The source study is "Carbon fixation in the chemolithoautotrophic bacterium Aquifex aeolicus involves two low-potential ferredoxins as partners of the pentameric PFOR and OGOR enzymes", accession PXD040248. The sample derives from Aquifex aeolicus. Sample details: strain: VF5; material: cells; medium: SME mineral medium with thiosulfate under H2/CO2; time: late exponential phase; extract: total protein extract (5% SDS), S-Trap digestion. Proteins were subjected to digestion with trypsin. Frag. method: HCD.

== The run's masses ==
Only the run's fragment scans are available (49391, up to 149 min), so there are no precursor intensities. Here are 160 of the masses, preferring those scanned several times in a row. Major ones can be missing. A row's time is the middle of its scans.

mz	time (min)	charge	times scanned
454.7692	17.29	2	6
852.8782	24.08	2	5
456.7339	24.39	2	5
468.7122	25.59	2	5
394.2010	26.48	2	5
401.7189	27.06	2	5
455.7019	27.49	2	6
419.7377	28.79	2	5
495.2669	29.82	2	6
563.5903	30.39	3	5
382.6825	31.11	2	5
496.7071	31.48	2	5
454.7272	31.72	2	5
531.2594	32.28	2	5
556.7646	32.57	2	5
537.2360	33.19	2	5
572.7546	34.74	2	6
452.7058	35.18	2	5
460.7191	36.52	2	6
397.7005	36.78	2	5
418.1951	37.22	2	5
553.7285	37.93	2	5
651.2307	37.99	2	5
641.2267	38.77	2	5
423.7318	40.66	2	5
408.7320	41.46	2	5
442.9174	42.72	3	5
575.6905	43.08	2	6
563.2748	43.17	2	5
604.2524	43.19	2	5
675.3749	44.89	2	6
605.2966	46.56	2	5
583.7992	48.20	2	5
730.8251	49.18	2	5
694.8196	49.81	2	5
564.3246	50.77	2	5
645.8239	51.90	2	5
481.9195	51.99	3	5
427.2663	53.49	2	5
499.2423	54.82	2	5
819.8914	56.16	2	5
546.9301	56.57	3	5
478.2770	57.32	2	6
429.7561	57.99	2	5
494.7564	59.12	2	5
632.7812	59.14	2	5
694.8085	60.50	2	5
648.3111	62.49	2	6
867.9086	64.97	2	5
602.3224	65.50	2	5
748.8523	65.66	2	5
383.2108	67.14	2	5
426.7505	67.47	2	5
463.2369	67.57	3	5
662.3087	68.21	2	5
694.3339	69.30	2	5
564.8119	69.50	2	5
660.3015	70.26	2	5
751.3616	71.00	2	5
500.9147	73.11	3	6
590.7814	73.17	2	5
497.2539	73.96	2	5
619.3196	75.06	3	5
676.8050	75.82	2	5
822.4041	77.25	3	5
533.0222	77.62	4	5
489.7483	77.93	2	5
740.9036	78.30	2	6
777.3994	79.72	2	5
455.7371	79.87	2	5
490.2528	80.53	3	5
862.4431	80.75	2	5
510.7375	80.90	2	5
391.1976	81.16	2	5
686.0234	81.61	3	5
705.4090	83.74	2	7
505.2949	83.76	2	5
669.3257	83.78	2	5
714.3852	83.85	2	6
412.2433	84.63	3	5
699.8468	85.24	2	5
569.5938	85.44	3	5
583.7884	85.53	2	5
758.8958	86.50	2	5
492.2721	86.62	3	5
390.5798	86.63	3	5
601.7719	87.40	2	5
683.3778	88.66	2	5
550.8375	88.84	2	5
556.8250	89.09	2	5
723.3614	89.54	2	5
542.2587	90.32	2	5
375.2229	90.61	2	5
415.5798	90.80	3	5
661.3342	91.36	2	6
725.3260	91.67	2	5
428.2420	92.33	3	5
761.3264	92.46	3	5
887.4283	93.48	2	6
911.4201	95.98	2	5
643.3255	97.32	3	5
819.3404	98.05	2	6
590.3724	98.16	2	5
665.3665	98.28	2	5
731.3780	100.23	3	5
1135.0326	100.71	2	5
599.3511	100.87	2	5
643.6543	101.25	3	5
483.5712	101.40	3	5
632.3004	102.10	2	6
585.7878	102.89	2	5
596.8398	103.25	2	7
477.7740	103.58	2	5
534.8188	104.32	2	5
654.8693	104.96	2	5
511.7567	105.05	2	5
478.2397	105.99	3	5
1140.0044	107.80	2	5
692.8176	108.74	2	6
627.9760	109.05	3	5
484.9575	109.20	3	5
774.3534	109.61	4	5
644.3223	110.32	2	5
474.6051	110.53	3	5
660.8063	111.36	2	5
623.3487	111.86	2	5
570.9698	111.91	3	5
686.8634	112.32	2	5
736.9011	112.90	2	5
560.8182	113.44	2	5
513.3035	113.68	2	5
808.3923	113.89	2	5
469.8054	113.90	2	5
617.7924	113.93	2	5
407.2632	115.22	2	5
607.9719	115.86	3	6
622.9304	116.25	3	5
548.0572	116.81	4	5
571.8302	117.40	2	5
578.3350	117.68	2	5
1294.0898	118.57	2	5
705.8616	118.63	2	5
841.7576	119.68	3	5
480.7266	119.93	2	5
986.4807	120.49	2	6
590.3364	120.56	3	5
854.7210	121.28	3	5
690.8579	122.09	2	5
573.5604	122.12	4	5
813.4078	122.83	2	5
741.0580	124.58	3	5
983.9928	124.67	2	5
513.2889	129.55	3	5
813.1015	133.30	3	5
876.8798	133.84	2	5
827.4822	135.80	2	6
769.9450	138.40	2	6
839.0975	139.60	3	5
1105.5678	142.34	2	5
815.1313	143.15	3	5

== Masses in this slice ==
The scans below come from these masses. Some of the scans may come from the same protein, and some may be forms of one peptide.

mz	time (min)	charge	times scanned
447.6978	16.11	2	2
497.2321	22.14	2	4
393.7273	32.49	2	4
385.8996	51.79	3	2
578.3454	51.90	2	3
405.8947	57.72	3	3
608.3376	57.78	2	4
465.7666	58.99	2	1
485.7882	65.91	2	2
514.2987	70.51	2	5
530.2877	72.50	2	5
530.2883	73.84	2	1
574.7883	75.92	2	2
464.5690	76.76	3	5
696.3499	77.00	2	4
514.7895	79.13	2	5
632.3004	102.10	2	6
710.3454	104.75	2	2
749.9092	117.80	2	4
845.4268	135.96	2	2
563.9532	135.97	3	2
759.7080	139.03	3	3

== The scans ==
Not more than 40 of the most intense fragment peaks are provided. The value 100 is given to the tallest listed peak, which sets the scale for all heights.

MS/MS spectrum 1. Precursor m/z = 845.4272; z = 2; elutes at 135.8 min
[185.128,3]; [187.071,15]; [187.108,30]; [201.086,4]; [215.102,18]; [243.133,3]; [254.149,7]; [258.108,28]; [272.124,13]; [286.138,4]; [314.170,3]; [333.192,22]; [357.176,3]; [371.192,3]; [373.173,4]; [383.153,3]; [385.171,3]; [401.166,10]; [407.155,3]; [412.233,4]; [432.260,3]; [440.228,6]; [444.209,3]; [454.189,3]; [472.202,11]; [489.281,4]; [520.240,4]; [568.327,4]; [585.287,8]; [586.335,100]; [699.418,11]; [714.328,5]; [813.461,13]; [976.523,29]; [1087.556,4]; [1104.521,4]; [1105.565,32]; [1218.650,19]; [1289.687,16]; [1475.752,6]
Best match: DVGEALEYNIPGVWK
Confidence in the match: 99%
Also possible: none in contention
From: Outer membrane protein c (oprC, O66812)
Assignments: 185.128 is int AL | 187.071 is int GE | 187.108 is a2 | 201.086 is int EA | 215.102 is b2 | 243.133 is int LE | 254.149 is int PGV | 258.108 is int GEA | 272.124 is b3 | 286.138 is int VGE | 314.170 is int EAL | 333.192 is y2 | 357.176 is int VGEA | 371.192 is int GEAL | 373.173 is a4 | 383.153 is b4-H2O | 401.166 is b4 | 407.155 is int EYN | 432.260 is y3 | 440.228 is int PGVW | 444.209 is a5 | 454.189 is b5-H2O | 472.202 is b5 | 489.281 is y4 | 520.240 is int LEYN | 585.287 is b6 | 586.335 is y5 | 699.418 is y6 | 714.328 is b7 | 813.461 is y7 | 976.523 is y8 | 1087.556 is y9-H2O | 1104.521 is b10 | 1105.565 is y9 | 1218.650 is y10 | 1289.687 is y11 | 1475.752 is y13

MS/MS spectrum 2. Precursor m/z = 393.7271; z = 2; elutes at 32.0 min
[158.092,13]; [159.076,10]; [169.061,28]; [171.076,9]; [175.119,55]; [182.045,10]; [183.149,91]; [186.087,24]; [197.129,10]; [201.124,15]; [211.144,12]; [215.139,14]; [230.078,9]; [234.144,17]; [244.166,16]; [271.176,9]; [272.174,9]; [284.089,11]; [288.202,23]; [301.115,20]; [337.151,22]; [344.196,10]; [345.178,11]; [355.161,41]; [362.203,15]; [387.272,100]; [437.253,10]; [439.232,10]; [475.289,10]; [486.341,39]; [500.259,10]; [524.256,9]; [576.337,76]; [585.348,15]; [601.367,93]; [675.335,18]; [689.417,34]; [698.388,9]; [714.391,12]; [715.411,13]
Best match: ANDVVIR
Confidence in the match: 99%
Also possible: none in contention
From: Outer membrane protein c (oprC, O66812)
Assignments: 158.092 is a2 | 169.061 is b2-NH3 | 175.119 is y1 | 186.087 is b2 | 230.078 is int ND | 271.176 is y2-NH3 | 284.089 is b3-NH3 | 288.202 is y2 | 301.115 is b3 | 387.272 is y3 | 486.341 is y4 | 601.367 is y5 | 698.388 is y6-NH3 | 715.411 is y6

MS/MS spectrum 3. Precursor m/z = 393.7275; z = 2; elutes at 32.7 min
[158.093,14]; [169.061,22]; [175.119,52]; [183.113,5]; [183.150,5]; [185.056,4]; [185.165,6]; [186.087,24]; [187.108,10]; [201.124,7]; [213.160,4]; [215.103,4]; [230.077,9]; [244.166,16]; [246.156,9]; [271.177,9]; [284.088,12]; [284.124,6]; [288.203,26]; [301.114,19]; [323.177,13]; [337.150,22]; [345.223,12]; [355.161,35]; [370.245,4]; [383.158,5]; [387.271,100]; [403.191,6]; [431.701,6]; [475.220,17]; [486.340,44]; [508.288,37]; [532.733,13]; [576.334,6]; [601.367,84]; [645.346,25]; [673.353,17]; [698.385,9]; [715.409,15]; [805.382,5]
Same precursor as scan 2. Recurring here: that scan's b2, b3, y1, y2, y3, y4, y5 and y6.
Best match: ANDVVIR
Confidence in the match: 99%
Also possible: none in contention
From: Outer membrane protein c (oprC, O66812)
Assignments: 158.093 is a2 | 169.061 is b2-NH3 | 175.119 is y1 | 185.165 is int VI-CO | 186.087 is b2 | 187.108 is int DV-CO | 213.160 is int VI | 215.103 is int DV | 230.077 is int ND | 271.177 is y2-NH3 | 284.088 is b3-NH3 | 288.203 is y2 | 301.114 is b3 | 370.245 is y3-NH3 | 383.158 is b4-NH3 | 387.271 is y3 | 486.340 is y4 | 601.367 is y5 | 698.385 is y6-NH3 | 715.409 is y6

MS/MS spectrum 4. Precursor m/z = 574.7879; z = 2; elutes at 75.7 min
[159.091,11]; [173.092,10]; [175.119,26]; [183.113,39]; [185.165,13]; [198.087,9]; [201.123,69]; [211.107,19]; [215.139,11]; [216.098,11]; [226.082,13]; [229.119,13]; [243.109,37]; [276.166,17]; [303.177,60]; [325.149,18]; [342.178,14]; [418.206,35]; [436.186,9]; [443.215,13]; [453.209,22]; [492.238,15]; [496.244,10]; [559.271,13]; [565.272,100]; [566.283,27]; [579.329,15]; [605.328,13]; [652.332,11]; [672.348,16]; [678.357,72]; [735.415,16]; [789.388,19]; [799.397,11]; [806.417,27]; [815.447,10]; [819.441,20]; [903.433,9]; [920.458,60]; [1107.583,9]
Best match: EVNQLFDGAR
Confidence in the match: 99%
Also possible: none in contention
From: Outer membrane protein c (oprC, O66812)
Assignments: 175.119 is y1 | 201.123 is a2 | 211.107 is b2-H2O | 229.119 is b2 | 243.109 is int NQ | 303.177 is y3 | 325.149 is b3-H2O | 342.178 is int VNQ | 418.206 is y4 | 453.209 is b4-H2O | 565.272 is y5 | 678.357 is y6 | 789.388 is y7-NH3 | 806.417 is y7 | 920.458 is y8

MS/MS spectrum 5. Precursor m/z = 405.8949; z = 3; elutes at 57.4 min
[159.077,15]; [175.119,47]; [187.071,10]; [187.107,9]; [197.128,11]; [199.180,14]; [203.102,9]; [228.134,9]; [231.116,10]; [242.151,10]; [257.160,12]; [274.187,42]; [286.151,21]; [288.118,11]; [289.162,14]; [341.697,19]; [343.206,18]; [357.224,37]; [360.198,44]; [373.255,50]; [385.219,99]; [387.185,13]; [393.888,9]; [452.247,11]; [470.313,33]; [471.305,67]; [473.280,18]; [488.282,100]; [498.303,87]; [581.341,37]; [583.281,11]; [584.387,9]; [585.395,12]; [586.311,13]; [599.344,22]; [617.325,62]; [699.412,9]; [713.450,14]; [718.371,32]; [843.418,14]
Best match: REVLTEDVVR
Confidence in the match: 99%
Also possible: none in contention
From: Outer membrane protein c (oprC, O66812)
Assignments: 175.119 is y1 | 257.160 is y2-NH3 | 274.187 is y2 | 286.151 is b2 | 357.224 is a3 | 373.255 is y3 | 385.219 is b3 | 488.282 is y4 | 498.303 is b4 | 581.341 is b5-H2O | 617.325 is y5 | 718.371 is y6 | 843.418 is b7

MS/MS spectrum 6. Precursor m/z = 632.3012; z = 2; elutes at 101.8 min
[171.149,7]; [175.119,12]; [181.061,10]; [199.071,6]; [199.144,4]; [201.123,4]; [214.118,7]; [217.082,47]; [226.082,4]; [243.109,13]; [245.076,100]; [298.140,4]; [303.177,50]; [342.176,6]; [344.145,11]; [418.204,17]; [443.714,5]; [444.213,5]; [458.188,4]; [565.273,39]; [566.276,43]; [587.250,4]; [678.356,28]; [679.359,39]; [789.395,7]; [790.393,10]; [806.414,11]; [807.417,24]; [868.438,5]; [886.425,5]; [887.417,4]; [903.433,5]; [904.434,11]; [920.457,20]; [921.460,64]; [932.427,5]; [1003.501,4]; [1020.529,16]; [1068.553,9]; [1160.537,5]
Against scan 4, the neutral mass is about 115.03 Da heavier. Recurring here: that scan's y1, y3, y4, y5, y6, y7 and y8. Moved by the same mass: that scan's b2 to 344.145 (b3 here).
Best match: DEVNQLFDGAR
Confidence in the match: 99%
Also possible: none in contention
From: Outer membrane protein c (oprC, O66812)
Assignments: 175.119 is y1 | 214.118 is int VN | 217.082 is a2 | 243.109 is int NQ | 245.076 is b2 | 303.177 is y3 | 342.176 is int VNQ | 344.145 is b3 | 418.204 is y4 | 458.188 is b4 | 565.273 is y5 | 566.276 is y10-NH3++ | 678.356 is y6 | 789.395 is y7-NH3 | 806.414 is y7 | 903.433 is y8-NH3 | 920.457 is y8

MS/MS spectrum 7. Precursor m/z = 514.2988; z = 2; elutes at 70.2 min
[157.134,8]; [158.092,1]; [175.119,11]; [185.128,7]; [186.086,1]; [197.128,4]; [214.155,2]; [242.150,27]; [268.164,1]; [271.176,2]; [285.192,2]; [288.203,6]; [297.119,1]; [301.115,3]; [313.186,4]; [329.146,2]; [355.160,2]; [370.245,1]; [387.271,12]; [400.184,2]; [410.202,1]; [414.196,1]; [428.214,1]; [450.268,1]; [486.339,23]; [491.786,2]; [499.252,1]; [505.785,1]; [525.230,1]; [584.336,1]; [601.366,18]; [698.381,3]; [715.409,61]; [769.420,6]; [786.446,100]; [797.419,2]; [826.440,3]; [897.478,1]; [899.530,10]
Compared with scan 3, the neutral mass is about 241.14 Da heavier. The peaks in common include scan 3's y1, y2, y3, y4, y5 and y6.
Best match: GAIANDVVIR
Confidence in the match: 99%
Also possible: none in contention
From: Outer membrane protein c (oprC, O66812)
Assignments: 157.134 is int AI-CO | 158.092 is y1-NH3 | 175.119 is y1 | 185.128 is int AI | 186.086 is int AN | 214.155 is a3 | 242.150 is b3 | 271.176 is y2-NH3 | 285.192 is a4 | 288.203 is y2 | 301.115 is int AND | 313.186 is b4 | 329.146 is int NDV | 370.245 is y3-NH3 | 387.271 is y3 | 400.184 is int ANDV | 410.202 is b5-NH3 | 414.196 is int IAND | 428.214 is int NDVV | 450.268 is y8++ | 486.339 is y4 | 505.785 is precursor-NH3++ | 525.230 is b6-NH3 | 584.336 is y5-NH3 | 601.366 is y5 | 698.381 is y6-NH3 | 715.409 is y6 | 769.420 is y7-NH3 | 786.446 is y7 | 899.530 is y8

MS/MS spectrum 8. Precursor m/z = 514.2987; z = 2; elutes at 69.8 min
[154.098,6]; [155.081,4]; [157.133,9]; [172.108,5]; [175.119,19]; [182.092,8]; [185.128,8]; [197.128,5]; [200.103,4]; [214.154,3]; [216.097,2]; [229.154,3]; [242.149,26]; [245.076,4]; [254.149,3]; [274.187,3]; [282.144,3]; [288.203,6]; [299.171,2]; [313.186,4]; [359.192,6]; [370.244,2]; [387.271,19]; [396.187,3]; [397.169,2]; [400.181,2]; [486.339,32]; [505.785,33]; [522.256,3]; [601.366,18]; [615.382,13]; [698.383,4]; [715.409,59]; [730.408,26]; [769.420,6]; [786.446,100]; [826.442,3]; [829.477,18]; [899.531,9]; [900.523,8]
Same precursor as scan 7 and at about the same time. Shared peaks include scan 7's y1, y2, y3, y4, y5, y6, y7 and y8.
Best match: GAIANDVVIR
Confidence in the match: 99%
Also possible: none in contention
From: Outer membrane protein c (oprC, O66812)
Assignments: 157.133 is int AI-CO | 175.119 is y1 | 185.128 is int AI | 214.154 is a3 | 242.149 is b3 | 288.203 is y2 | 313.186 is b4 | 370.244 is y3-NH3 | 387.271 is y3 | 400.181 is int ANDV | 486.339 is y4 | 505.785 is precursor-NH3++ | 601.366 is y5 | 698.383 is y6-NH3 | 715.409 is y6 | 769.420 is y7-NH3 | 786.446 is y7 | 899.531 is y8
Probable co-eluting peptide: QAVDEVLVR/2 at m/z 514.79, with 200.103 is b2 | 274.187 is y2 | 299.171 is b3 | 615.382 is y5 | 730.408 is y6 | 829.477 is y7

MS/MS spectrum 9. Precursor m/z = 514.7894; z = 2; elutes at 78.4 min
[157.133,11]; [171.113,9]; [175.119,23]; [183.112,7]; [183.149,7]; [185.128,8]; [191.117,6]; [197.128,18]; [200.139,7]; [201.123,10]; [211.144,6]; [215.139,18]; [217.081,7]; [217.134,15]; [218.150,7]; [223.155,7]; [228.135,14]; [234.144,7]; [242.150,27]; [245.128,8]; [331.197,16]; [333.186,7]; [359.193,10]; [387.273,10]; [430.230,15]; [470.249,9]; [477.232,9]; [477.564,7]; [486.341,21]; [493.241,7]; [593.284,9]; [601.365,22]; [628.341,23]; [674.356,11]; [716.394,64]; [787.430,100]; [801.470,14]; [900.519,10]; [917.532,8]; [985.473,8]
Against scan 7, the neutral mass is about 0.98 Da heavier. Shared peaks include that scan's b3, y1, y3, y4 and y5. Moved by the same mass: scan 7's y6 to 716.394, y7 to 787.430, y8 to 900.519.
Best match: GAIAN[Deamidated]DVVIR
Confidence in the match: 99%
Also possible: none in contention
From: Outer membrane protein c (oprC, O66812)
Assignments: 157.133 is int AI-CO | 175.119 is y1 | 185.128 is int AI | 242.150 is b3 | 387.273 is y3 | 486.341 is y4 | 601.365 is y5 | 716.394 is y6 | 787.430 is y7 | 900.519 is y8

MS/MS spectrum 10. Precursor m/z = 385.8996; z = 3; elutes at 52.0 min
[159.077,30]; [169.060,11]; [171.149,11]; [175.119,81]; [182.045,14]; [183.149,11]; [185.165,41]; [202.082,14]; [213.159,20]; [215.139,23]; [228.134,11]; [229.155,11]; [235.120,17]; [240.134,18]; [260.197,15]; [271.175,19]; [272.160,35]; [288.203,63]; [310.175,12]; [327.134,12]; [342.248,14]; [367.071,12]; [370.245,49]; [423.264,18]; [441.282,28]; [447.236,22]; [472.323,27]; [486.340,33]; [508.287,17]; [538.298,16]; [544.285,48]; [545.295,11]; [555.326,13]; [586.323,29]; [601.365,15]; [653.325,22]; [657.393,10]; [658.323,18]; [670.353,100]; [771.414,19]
Compared with scan 7, this peptide measures about 128.09 Da heavier. Shared peaks include scan 7's y1, y2, y4 and y5. Moved by the same mass: that scan's b3 to 370.245 (b4 here), b4 to 441.282 (b5 here).
Best match: KGAIANDVVIR
Confidence in the match: 99%
Also possible: none in contention
From: Outer membrane protein c (oprC, O66812)
Assignments: 175.119 is y1 | 185.165 is int VI-CO | 213.159 is int VI | 240.134 is b3-NH3 | 271.175 is y2-NH3 | 288.203 is y2 | 342.248 is a4 | 370.245 is b4 | 441.282 is b5 | 486.340 is y4 | 538.298 is b6-NH3 | 555.326 is b6 | 601.365 is y5 | 653.325 is b7-NH3 | 670.353 is b7

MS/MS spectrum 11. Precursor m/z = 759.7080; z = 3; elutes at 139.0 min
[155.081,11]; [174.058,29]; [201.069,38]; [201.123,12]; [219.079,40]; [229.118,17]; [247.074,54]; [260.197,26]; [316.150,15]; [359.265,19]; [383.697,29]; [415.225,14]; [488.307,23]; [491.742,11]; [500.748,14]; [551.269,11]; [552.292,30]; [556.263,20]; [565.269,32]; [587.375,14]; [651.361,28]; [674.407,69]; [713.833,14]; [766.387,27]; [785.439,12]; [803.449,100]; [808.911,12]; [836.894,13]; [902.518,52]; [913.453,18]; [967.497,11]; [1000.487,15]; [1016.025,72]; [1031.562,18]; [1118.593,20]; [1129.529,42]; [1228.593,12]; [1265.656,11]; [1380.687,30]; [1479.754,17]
Best match: MDPGIFHVDFSEVESVEVIK
Confidence in the match: 99%
Also possible: none in contention
From: Outer membrane protein c (oprC, O66812)
Assignments: 155.081 is int PG | 201.123 is int EV-CO | 219.079 is a2 | 229.118 is int EV | 247.074 is b2 | 260.197 is y2 | 316.150 is int SEV | 359.265 is y3 | 488.307 is y4 | 552.292 is int PGIFH | 587.375 is y5 | 651.361 is int PGIFHV | 674.407 is y6 | 785.439 is y7-H2O | 803.449 is y7 | 808.911 is y14++ | 902.518 is y8 | 967.497 is y17++ | 1016.025 is y18++ | 1031.562 is y9 | 1118.593 is y10 | 1265.656 is y11 | 1380.687 is y12 | 1479.754 is y13

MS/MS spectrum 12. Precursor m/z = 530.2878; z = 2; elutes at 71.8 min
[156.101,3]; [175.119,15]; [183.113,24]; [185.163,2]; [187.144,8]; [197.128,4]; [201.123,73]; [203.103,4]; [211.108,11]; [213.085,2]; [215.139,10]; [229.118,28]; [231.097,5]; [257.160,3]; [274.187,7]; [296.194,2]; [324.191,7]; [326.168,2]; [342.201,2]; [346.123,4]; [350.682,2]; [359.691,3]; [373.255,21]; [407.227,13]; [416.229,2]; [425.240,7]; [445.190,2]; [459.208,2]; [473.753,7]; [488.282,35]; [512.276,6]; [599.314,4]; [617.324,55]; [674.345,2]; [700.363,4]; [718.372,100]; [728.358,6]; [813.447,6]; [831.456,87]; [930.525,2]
Against scan 5, this peptide measures about 156.10 Da lighter. Shared peaks include that scan's y1, y2, y3, y4, y5 and y6. Moved by the same mass: scan 5's b3 to 229.118 (b2 here), b4 to 342.201 (b3 here).
Best match: EVLTEDVVR
Confidence in the match: 99%
Also possible: none in contention
From: Outer membrane protein c (oprC, O66812)
Assignments: 175.119 is y1 | 187.144 is int LT-CO | 197.128 is int LT-H2O | 201.123 is a2 | 203.103 is int TE-CO | 211.108 is b2-H2O | 213.085 is int TE-H2O | 215.139 is int LT | 229.118 is b2 | 231.097 is int TE | 257.160 is y2-NH3 | 274.187 is y2 | 324.191 is b3-H2O | 342.201 is b3 | 346.123 is int TED | 350.682 is y6-H2O++ | 359.691 is y6++ | 373.255 is y3 | 407.227 is y7-H2O++ | 416.229 is y7++ | 425.240 is b4-H2O | 445.190 is int TEDV | 459.208 is int LTED | 488.282 is y4 | 599.314 is y5-H2O | 617.324 is y5 | 700.363 is y6-H2O | 718.372 is y6 | 813.447 is y7-H2O | 831.456 is y7 | 930.525 is y8

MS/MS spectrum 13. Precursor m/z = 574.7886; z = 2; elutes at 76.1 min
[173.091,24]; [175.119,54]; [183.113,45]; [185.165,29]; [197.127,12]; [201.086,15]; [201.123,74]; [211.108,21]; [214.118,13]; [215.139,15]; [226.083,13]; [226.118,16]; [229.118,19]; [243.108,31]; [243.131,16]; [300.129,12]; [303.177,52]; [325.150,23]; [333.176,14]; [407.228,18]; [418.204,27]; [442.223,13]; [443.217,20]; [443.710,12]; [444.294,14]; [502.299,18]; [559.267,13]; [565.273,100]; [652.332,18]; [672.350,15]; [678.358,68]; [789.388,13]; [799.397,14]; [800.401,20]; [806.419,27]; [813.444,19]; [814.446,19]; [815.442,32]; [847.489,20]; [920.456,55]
Same precursor as scan 4 and at about the same time. Shared peaks include scan 4's b2, y1, y3, y4, y5, y6, y7 and y8.
Best match: EVNQLFDGAR
Confidence in the match: 99%
Also possible: none in contention
From: Outer membrane protein c (oprC, O66812)
Assignments: 175.119 is y1 | 201.123 is a2 | 211.108 is b2-H2O | 214.118 is int VN | 229.118 is b2 | 243.108 is int NQ | 303.177 is y3 | 325.150 is b3-H2O | 418.204 is y4 | 565.273 is y5 | 678.358 is y6 | 789.388 is y7-NH3 | 806.419 is y7 | 920.456 is y8

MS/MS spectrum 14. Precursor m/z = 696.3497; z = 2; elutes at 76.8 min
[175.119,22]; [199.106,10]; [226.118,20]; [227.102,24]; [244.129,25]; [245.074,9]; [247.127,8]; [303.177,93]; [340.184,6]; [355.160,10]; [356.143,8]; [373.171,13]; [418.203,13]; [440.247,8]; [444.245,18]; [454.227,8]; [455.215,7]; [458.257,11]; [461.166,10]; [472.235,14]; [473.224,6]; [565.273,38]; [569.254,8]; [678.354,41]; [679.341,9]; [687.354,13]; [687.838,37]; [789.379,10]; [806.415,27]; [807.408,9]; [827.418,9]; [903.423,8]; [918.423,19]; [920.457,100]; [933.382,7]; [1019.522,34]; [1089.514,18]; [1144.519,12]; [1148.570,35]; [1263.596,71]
Relative to scan 6, this peptide measures about 128.10 Da heavier. Shared peaks include scan 6's y1, y3, y4, y5, y6, y7 and y8. Shifted by that mass: that scan's b2 to 373.171 (b3 here), b3 to 472.235 (b4 here).
Best match: KDEVNQLFDGAR
Confidence in the match: 99%
Also possible: none in contention
From: Outer membrane protein c (oprC, O66812)
Assignments: 175.119 is y1 | 226.118 is b2-H2O | 227.102 is b2-NH3 | 244.129 is b2 | 245.074 is int DE | 303.177 is y3 | 355.160 is b3-H2O | 356.143 is b3-NH3 | 373.171 is b3 | 418.203 is y4 | 444.245 is a4 | 454.227 is b4-H2O | 455.215 is b4-NH3 | 472.235 is b4 | 565.273 is y5 | 569.254 is b5-NH3 | 678.354 is y6 | 687.838 is precursor-NH3++ | 789.379 is y7-NH3 | 806.415 is y7 | 827.418 is b7 | 903.423 is y8-NH3 | 920.457 is y8 | 1019.522 is y9 | 1089.514 is b9 | 1148.570 is y10 | 1263.596 is y11
Probable co-eluting peptide: KDITPTDM[Oxidation]PELD/2 at m/z 695.83, with 247.127 is y2 | 458.257 is b4 | 473.224 is y4 | 918.423 is b8 | 933.382 is y8 | 1144.519 is b10

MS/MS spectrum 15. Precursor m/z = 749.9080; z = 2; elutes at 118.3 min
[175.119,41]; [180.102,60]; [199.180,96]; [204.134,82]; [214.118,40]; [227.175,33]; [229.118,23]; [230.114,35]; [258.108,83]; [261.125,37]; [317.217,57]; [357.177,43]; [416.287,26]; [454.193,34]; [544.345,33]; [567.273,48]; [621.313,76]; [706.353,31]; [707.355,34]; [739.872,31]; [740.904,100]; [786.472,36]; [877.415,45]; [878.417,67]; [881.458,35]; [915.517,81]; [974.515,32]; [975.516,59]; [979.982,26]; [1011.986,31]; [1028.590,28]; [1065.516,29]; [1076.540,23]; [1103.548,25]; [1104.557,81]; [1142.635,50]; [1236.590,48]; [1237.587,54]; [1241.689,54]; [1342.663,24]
Best match: QEVNLEEIQVIGK
Confidence in the match: 99%
Also possible: none in contention
From: Outer membrane protein c (oprC, O66812)
Assignments: 204.134 is y2 | 214.118 is int VN | 229.118 is int EV | 230.114 is a2 | 258.108 is b2 | 317.217 is y3 | 357.177 is b3 | 416.287 is y4 | 454.193 is b4-NH3 | 544.345 is y5 | 567.273 is b5-NH3 | 740.904 is precursor-H2O++ | 786.472 is y7 | 915.517 is y8 | 1028.590 is y9 | 1065.516 is b9-H2O | 1142.635 is y10

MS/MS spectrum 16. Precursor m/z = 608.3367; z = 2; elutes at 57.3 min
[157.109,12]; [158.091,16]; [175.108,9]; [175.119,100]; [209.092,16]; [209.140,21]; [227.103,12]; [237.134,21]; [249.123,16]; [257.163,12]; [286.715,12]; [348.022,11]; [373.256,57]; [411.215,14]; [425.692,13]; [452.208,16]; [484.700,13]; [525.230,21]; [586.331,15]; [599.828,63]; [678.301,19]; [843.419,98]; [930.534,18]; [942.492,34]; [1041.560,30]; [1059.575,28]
Same neutral mass as scan 5, at another charge and at about the same time. The peaks in common include scan 5's b7, y1 and y3.
Best match: REVLTEDVVR
Confidence in the match: 99%
Also possible: none in contention
From: Outer membrane protein c (oprC, O66812)
Assignments: 157.109 is y1-H2O | 158.091 is y1-NH3 | 175.119 is y1 | 257.163 is y2-NH3 | 373.256 is y3 | 599.828 is precursor-NH3++ | 843.419 is b7 | 930.534 is y8 | 942.492 is b8 | 1041.560 is b9 | 1059.575 is y9

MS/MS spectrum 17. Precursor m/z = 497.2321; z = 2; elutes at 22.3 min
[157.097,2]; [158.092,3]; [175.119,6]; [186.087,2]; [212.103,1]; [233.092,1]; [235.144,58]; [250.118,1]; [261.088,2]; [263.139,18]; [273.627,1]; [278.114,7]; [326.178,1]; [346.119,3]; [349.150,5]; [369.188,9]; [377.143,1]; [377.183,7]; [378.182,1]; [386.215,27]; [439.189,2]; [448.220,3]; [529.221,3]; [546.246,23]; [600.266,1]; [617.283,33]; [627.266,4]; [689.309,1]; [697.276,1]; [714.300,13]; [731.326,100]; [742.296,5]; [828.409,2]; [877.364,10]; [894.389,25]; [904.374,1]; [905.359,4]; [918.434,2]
Best match: VYNAC[Carbamidomethyl]PNR
Confidence in the match: 99%
Also possible: none in contention
From: Outer membrane protein c (oprC, O66812)
Assignments: 158.092 is y1-NH3 | 175.119 is y1 | 186.087 is int NA | 212.103 is int PN | 235.144 is a2 | 250.118 is int YN-CO | 263.139 is b2 | 273.627 is y4++ | 278.114 is int YN | 346.119 is int NAC[Carbamidomethyl] | 349.150 is int YNA | 369.188 is y3-NH3 | 377.183 is b3 | 386.215 is y3 | 439.189 is y7-NH3++ | 448.220 is b4 | 529.221 is y4-NH3 | 546.246 is y4 | 617.283 is y5 | 714.300 is y6-NH3 | 731.326 is y6 | 877.364 is y7-NH3 | 894.389 is y7

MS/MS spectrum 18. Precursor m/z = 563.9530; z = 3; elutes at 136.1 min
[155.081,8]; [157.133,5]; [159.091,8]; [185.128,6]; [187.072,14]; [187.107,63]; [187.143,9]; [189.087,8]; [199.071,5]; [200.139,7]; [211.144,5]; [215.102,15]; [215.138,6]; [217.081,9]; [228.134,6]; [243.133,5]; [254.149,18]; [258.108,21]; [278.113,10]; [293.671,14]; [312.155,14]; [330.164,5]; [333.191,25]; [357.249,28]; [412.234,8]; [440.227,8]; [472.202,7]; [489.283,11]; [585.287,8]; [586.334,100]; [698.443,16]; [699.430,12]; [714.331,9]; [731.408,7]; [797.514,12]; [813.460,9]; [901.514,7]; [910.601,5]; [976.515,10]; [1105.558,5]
The same neutral mass as scan 1, at another charge and at about the same time. Recurring here: scan 1's b6, b7, y2, y4, y5, y7, y8 and y9.
Best match: DVGEALEYNIPGVWK
Confidence in the match: 99%
Also possible: none in contention
From: Outer membrane protein c (oprC, O66812)
Assignments: 155.081 is int PG | 157.133 is int AL-CO | 159.091 is imm. W | 185.128 is int AL | 187.072 is int GE | 187.107 is a2 | 200.139 is int NI-CO | 211.144 is int IP | 215.102 is b2 | 215.138 is int LE-CO | 228.134 is int NI | 243.133 is int LE | 254.149 is int PGV | 258.108 is int GEA | 278.113 is int YN | 293.671 is y5++ | 333.191 is y2 | 440.227 is int PGVW | 472.202 is b5 | 489.283 is y4 | 585.287 is b6 | 586.334 is y5 | 714.331 is b7 | 813.460 is y7 | 976.515 is y8 | 1105.558 is y9

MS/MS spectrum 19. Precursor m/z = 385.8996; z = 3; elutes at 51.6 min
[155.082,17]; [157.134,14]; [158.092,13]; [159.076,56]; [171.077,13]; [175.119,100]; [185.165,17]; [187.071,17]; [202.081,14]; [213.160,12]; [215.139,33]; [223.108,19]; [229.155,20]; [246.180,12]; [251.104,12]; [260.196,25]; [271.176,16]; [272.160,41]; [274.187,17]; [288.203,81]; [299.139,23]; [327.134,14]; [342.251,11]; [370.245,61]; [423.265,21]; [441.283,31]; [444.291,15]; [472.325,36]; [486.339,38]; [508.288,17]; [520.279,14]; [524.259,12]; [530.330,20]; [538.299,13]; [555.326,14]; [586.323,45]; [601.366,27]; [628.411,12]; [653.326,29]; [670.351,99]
Same precursor as scan 10 and at about the same time. Shared peaks include that scan's b4, b5, b6, b7, y1, y2, y4 and y5.
Best match: KGAIANDVVIR
Confidence in the match: 99%
Also possible: none in contention
From: Outer membrane protein c (oprC, O66812)
Assignments: 158.092 is y1-NH3 | 175.119 is y1 | 185.165 is int VI-CO | 213.160 is int VI | 271.176 is y2-NH3 | 288.203 is y2 | 342.251 is a4 | 370.245 is b4 | 441.283 is b5 | 486.339 is y4 | 538.299 is b6-NH3 | 555.326 is b6 | 601.366 is y5 | 653.326 is b7-NH3 | 670.351 is b7

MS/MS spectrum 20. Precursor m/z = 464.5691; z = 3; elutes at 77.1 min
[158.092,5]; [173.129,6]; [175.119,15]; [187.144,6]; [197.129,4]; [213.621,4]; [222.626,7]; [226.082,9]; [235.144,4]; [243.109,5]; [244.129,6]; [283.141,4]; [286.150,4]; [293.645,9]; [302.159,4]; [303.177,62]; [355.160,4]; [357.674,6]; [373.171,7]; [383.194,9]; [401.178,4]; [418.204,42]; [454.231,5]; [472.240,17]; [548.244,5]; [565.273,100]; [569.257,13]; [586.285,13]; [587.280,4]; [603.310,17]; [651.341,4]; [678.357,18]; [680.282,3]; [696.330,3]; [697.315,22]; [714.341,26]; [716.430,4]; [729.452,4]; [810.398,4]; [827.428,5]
Same neutral mass as scan 14, in a different charge state and at about the same time. The peaks in common include that scan's b3, b4, b7, y1, y3, y4, y5 and y6.
Best match: KDEVNQLFDGAR
Confidence in the match: 99%
Also possible: none in contention
From: Outer membrane protein c (oprC, O66812)
Assignments: 158.092 is y1-NH3 | 175.119 is y1 | 243.109 is int NQ | 244.129 is b2 | 283.141 is y5++ | 286.150 is y3-NH3 | 293.645 is b5++ | 303.177 is y3 | 355.160 is b3-H2O | 357.674 is b6++ | 373.171 is b3 | 401.178 is y4-NH3 | 418.204 is y4 | 454.231 is b4-H2O | 472.240 is b4 | 548.244 is y5-NH3 | 565.273 is y5 | 569.257 is b5-NH3 | 586.285 is b5 | 678.357 is y6 | 696.330 is b6-H2O | 697.315 is b6-NH3 | 714.341 is b6 | 810.398 is b7-NH3 | 827.428 is b7

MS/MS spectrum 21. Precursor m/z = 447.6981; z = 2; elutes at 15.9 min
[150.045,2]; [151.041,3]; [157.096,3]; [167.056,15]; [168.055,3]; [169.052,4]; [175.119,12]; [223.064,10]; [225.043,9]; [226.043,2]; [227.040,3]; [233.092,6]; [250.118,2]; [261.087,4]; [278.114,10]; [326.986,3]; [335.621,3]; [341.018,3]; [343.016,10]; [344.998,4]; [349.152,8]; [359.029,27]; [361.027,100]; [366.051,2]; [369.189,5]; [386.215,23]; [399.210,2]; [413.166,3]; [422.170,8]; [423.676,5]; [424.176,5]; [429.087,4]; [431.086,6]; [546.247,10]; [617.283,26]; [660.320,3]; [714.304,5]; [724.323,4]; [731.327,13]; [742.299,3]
Compared with scan 17, the neutral mass is about 99.07 Da lighter. Shared peaks include scan 17's y1, y3, y4, y5 and y6. Shifted by that mass: that scan's b3 to 278.114 (b2 here), b4 to 349.152 (b3 here).
Best match: YNAC[Carbamidomethyl]PNR
Confidence in the match: 99%
Also possible: none in contention
From: Outer membrane protein c (oprC, O66812)
Assignments: 175.119 is y1 | 250.118 is a2 | 261.087 is b2-NH3 | 278.114 is b2 | 349.152 is b3 | 369.189 is y3-NH3 | 386.215 is y3 | 546.247 is y4 | 617.283 is y5 | 714.304 is y6-NH3 | 731.327 is y6

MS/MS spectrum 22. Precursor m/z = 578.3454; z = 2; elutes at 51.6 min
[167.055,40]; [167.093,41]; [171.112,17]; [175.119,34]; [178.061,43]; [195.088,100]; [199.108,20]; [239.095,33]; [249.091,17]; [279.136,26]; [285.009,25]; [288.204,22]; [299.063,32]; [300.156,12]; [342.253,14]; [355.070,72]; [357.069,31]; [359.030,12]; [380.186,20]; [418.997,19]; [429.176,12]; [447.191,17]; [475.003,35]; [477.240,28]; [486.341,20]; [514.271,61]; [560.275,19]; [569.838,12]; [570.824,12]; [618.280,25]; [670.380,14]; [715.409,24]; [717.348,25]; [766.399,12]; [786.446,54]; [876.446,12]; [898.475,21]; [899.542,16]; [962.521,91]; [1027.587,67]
The same neutral mass as scan 10, in a different charge state and at about the same time. The peaks in common include scan 10's y1, y2 and y4.
Best match: KGAIANDVVIR
Confidence in the match: 99%
Also possible: none in contention
From: Outer membrane protein c (oprC, O66812)
Assignments: 175.119 is y1 | 288.204 is y2 | 486.341 is y4 | 569.838 is precursor-NH3++ | 715.409 is y6 | 786.446 is y7 | 1027.587 is y10

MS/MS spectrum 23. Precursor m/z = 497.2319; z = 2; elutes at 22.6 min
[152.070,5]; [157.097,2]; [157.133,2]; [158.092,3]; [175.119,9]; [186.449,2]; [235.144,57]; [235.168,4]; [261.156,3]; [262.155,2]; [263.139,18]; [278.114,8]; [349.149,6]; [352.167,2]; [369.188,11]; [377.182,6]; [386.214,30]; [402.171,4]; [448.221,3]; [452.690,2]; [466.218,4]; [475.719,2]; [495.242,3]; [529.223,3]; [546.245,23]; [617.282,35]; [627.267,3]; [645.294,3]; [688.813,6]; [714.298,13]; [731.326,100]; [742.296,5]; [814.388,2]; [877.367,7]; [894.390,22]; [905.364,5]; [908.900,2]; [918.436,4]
Same precursor as scan 17 and at about the same time. Recurring here: scan 17's b3, b4, y1, y3, y4, y5, y6 and y7.
Best match: VYNAC[Carbamidomethyl]PNR
Confidence in the match: 99%
Also possible: none in contention
From: Outer membrane protein c (oprC, O66812)
Assignments: 158.092 is y1-NH3 | 175.119 is y1 | 235.144 is a2 | 263.139 is b2 | 278.114 is int YN | 349.149 is int YNA | 369.188 is y3-NH3 | 377.182 is b3 | 386.214 is y3 | 448.221 is b4 | 529.223 is y4-NH3 | 546.245 is y4 | 617.282 is y5 | 714.298 is y6-NH3 | 731.326 is y6 | 877.367 is y7-NH3 | 894.390 is y7

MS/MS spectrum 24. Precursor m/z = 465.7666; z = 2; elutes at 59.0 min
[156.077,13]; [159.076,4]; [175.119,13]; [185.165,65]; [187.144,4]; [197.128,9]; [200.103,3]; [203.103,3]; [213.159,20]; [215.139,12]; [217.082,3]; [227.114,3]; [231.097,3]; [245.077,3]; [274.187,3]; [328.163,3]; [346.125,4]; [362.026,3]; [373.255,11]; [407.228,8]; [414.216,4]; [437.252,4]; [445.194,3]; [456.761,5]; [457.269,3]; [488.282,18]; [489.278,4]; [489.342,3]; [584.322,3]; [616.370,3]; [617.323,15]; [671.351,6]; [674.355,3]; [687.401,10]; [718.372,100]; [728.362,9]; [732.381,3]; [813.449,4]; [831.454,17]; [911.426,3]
Relative to scan 12, this peptide measures about 129.04 Da lighter. The peaks in common include scan 12's y1, y2, y3, y4, y5, y6 and y7. Moved by the same mass: that scan's b3 to 213.159 (b2 here).
Best match: VLTEDVVR
Confidence in the match: 99%
Also possible: none in contention
From: Outer membrane protein c (oprC, O66812)
Assignments: 175.119 is y1 | 185.165 is a2 | 187.144 is int LT-CO | 197.128 is int LT-H2O | 203.103 is int TE-CO | 213.159 is b2 | 215.139 is int LT | 217.082 is int ED-CO | 231.097 is int TE | 245.077 is int ED | 274.187 is y2 | 346.125 is int TED | 373.255 is y3 | 407.228 is y7-H2O++ | 445.194 is int TEDV | 456.761 is precursor-H2O++ | 488.282 is y4 | 617.323 is y5 | 718.372 is y6 | 813.449 is y7-H2O | 831.454 is y7

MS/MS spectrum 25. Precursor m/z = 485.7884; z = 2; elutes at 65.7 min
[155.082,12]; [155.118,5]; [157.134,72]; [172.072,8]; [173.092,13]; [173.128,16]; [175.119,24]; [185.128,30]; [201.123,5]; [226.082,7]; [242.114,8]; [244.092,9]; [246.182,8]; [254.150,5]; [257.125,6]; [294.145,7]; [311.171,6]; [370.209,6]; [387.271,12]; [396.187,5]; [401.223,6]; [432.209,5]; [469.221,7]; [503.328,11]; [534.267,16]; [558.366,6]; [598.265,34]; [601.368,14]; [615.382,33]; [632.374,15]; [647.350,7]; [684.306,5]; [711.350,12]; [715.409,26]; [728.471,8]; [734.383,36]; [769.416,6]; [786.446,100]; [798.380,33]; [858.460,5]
Relative to scan 8, the neutral mass is about 57.02 Da lighter. Recurring here: scan 8's y1, y3, y5, y6 and y7. Shifted by that mass: that scan's b3 to 185.128 (b2 here).
Best match: AIANDVVIR
Confidence in the match: 99%
Also possible: none in contention
From: Outer membrane protein c (oprC, O66812)
Assignments: 157.134 is a2 | 175.119 is y1 | 185.128 is b2 | 370.209 is b4 | 387.271 is y3 | 601.368 is y5 | 715.409 is y6 | 769.416 is y7-NH3 | 786.446 is y7

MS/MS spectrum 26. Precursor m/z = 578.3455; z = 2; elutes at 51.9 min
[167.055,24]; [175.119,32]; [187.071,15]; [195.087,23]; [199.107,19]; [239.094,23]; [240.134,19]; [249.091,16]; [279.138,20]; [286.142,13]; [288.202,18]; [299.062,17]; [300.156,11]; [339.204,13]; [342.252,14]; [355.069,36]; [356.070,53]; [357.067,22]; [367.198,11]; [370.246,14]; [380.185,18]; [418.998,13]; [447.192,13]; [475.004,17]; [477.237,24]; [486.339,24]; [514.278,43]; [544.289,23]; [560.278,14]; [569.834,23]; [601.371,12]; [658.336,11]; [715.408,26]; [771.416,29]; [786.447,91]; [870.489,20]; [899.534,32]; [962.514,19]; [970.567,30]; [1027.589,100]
The same precursor as scan 22 and at about the same time. The peaks in common include that scan's y1, y2, y4, y6, y7 and y10.
Best match: KGAIANDVVIR
Confidence in the match: 99%
Also possible: none in contention
From: Outer membrane protein c (oprC, O66812)
Assignments: 175.119 is y1 | 240.134 is b3-NH3 | 288.202 is y2 | 342.252 is a4 | 370.246 is b4 | 486.339 is y4 | 569.834 is precursor-NH3++ | 601.371 is y5 | 715.408 is y6 | 786.447 is y7 | 899.534 is y8 | 970.567 is y9 | 1027.589 is y10
Probable co-eluting peptide: EGVVLNPHYK/2 at m/z 578.31, with 187.071 is b2 | 286.142 is b3 | 544.289 is y4 | 771.416 is y6 | 870.489 is y7

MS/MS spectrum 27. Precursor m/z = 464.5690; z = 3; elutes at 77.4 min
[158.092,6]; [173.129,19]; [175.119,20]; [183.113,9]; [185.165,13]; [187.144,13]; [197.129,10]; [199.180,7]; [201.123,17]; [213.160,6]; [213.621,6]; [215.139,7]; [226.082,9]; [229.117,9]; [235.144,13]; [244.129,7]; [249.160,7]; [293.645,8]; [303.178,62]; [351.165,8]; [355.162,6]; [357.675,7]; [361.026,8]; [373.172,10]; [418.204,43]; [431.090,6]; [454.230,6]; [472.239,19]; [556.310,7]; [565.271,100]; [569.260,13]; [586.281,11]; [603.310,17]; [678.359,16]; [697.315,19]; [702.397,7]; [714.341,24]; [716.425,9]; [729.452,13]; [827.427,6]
Same precursor as scan 20 and at about the same time. Recurring here: scan 20's b6, b6++, b7, y1, y3, y4, y5 and y6.
Best match: KDEVNQLFDGAR
Confidence in the match: 99%
Also possible: none in contention
From: Outer membrane protein c (oprC, O66812)
Assignments: 158.092 is y1-NH3 | 175.119 is y1 | 201.123 is int EV-CO | 229.117 is int EV | 244.129 is b2 | 293.645 is b5++ | 303.178 is y3 | 355.162 is b3-H2O | 357.675 is b6++ | 373.172 is b3 | 418.204 is y4 | 454.230 is b4-H2O | 472.239 is b4 | 565.271 is y5 | 569.260 is b5-NH3 | 586.281 is b5 | 678.359 is y6 | 697.315 is b6-NH3 | 714.341 is b6 | 827.427 is b7

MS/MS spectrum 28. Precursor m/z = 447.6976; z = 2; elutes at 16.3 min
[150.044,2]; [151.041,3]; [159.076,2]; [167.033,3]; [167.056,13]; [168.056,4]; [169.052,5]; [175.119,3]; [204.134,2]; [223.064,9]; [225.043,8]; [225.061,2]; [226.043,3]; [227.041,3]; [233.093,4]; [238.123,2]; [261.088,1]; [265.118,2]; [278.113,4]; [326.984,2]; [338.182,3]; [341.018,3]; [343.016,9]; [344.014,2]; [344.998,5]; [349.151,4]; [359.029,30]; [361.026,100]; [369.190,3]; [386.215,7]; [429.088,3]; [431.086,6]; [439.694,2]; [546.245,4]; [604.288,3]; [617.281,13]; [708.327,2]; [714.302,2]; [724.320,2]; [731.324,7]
The same precursor as scan 21 and at about the same time. Recurring here: scan 21's b2, b3, y1, y3, y4, y5 and y6.
Best match: YNAC[Carbamidomethyl]PNR
Confidence in the match: 99%
Also possible: none in contention
From: Outer membrane protein c (oprC, O66812)
Assignments: 175.119 is y1 | 261.088 is b2-NH3 | 278.113 is b2 | 349.151 is b3 | 369.190 is y3-NH3 | 386.215 is y3 | 546.245 is y4 | 617.281 is y5 | 714.302 is y6-NH3 | 731.324 is y6

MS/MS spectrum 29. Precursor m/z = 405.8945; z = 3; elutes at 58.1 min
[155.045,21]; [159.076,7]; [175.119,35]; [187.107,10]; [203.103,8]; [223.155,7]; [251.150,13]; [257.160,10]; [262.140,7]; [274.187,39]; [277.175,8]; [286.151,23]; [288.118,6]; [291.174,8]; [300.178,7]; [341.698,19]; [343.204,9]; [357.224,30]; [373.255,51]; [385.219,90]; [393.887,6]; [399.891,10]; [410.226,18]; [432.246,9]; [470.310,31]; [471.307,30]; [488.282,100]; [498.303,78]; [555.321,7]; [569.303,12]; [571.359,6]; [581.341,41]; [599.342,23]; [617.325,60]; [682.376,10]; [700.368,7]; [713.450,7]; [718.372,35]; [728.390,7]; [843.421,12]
The same precursor as scan 5. Recurring here: scan 5's b4, b7, y1, y2, y3, y4, y5 and y6.
Best match: REVLTEDVVR
Confidence in the match: 99%
Also possible: none in contention
From: Outer membrane protein c (oprC, O66812)
Assignments: 175.119 is y1 | 257.160 is y2-NH3 | 274.187 is y2 | 286.151 is b2 | 291.174 is b5-H2O++ | 300.178 is b5++ | 357.224 is a3 | 373.255 is y3 | 385.219 is b3 | 399.891 is precursor-H2O+++ | 470.310 is a4 | 488.282 is y4 | 498.303 is b4 | 581.341 is b5-H2O | 617.325 is y5 | 700.368 is y6-H2O | 718.372 is y6 | 728.390 is b6 | 843.421 is b7

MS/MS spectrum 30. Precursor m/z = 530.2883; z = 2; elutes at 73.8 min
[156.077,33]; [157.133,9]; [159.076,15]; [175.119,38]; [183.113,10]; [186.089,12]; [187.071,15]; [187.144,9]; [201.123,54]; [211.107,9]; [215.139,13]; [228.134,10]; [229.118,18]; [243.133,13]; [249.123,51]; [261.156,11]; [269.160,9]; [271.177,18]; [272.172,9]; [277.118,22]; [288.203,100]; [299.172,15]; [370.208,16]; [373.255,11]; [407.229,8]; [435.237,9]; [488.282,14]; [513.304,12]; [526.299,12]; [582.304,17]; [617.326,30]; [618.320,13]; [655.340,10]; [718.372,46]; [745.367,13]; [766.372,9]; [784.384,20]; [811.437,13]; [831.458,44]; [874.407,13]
The same precursor as scan 12, but 2 min later. Recurring here: scan 12's b2, y1, y3, y4, y5, y6 and y7.
Best match: EVLTEDVVR
Confidence in the match: 99%
Also possible: none in contention
From: Outer membrane protein c (oprC, O66812)
Assignments: 175.119 is y1 | 201.123 is a2 | 211.107 is b2-H2O | 229.118 is b2 | 373.255 is y3 | 407.229 is y7-H2O++ | 488.282 is y4 | 617.326 is y5 | 718.372 is y6 | 831.458 is y7

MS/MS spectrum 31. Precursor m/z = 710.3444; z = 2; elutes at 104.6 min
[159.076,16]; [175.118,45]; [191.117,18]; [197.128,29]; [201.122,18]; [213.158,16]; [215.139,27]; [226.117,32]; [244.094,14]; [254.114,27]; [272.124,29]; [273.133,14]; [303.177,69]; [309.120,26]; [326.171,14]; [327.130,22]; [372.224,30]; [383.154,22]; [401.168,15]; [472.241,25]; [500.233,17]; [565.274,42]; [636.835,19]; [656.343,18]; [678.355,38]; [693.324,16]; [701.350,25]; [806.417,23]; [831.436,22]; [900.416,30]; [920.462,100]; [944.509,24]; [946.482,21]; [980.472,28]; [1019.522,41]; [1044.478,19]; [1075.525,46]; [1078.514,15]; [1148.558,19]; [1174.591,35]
Compared with scan 20, the neutral mass is about 27.99 Da heavier. Recurring here: scan 20's y1, y3, y5 and y6. Moved by the same mass: scan 20's b2 to 272.124, b3 to 401.168, b4 to 500.233.
Best match: [Formyl]-KDEVNQLFDGAR
Confidence in the match: 90%
Also possible: none in contention
From: Outer membrane protein c (oprC, O66812)
Assignments: 175.118 is y1 | 244.094 is int DGA | 254.114 is b2-H2O | 272.124 is b2 | 303.177 is y3 | 383.154 is b3-H2O | 401.168 is b3 | 472.241 is a4 | 500.233 is b4 | 565.274 is y5 | 678.355 is y6 | 701.350 is precursor-H2O++ | 806.417 is y7 | 920.462 is y8 | 1019.522 is y9 | 1148.558 is y10

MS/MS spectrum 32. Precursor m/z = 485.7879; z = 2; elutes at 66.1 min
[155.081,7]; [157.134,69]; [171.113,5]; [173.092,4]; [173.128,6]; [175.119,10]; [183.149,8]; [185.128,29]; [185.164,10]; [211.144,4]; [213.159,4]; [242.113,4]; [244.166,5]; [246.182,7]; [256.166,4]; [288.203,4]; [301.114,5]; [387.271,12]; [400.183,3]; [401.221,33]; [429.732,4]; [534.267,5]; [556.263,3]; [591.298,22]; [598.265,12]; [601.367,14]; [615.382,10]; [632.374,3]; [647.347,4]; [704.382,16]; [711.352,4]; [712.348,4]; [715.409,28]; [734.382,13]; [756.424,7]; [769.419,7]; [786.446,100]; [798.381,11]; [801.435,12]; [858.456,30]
The same precursor as scan 25 and at about the same time. Shared peaks include scan 25's b2, y1, y3, y5, y6 and y7.
Best match: AIANDVVIR
Confidence in the match: 99%
Also possible: none in contention
From: Outer membrane protein c (oprC, O66812)
Assignments: 157.134 is a2 | 175.119 is y1 | 185.128 is b2 | 185.164 is int VI-CO | 213.159 is int VI | 256.166 is b3 | 288.203 is y2 | 301.114 is int AND | 387.271 is y3 | 400.183 is int ANDV | 601.367 is y5 | 715.409 is y6 | 769.419 is y7-NH3 | 786.446 is y7

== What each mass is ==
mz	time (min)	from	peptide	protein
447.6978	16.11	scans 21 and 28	YNAC[Carbamidomethyl]PNR	oprC
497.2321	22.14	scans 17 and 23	VYNAC[Carbamidomethyl]PNR	oprC
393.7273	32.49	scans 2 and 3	ANDVVIR	oprC
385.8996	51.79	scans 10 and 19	KGAIANDVVIR	oprC
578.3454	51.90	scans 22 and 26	KGAIANDVVIR	oprC
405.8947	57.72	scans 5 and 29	REVLTEDVVR	oprC
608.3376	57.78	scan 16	REVLTEDVVR	oprC
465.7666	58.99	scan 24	VLTEDVVR	oprC
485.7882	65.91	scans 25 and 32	AIANDVVIR	oprC
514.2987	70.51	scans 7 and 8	GAIANDVVIR	oprC
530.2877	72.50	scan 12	EVLTEDVVR	oprC
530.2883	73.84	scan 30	EVLTEDVVR	oprC
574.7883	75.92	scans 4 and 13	EVNQLFDGAR	oprC
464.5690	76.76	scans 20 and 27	KDEVNQLFDGAR	oprC
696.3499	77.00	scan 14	KDEVNQLFDGAR	oprC
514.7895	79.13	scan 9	GAIAN[Deamidated]DVVIR	oprC
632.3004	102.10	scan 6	DEVNQLFDGAR	oprC
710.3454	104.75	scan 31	[Formyl]-KDEVNQLFDGAR	oprC
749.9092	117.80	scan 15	QEVNLEEIQVIGK	oprC
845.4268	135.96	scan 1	DVGEALEYNIPGVWK	oprC
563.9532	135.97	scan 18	DVGEALEYNIPGVWK	oprC
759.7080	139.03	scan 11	MDPGIFHVDFSEVESVEVIK	oprC

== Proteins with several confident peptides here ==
- Scans 1, 2, 3, 4, 5, 6, 7, 8, 9, 10, 11, 12, 13, 14, 15, 16, 17, 18, 19, 20, 21, 22, 23, 24, 25, 26, 27, 28, 29, 30, 31 and 32: 15 peptides of Outer membrane protein c (oprC, O66812). These scans cover residues 17-39, 45-59, 62-72 and 76-115 of its 680 residues.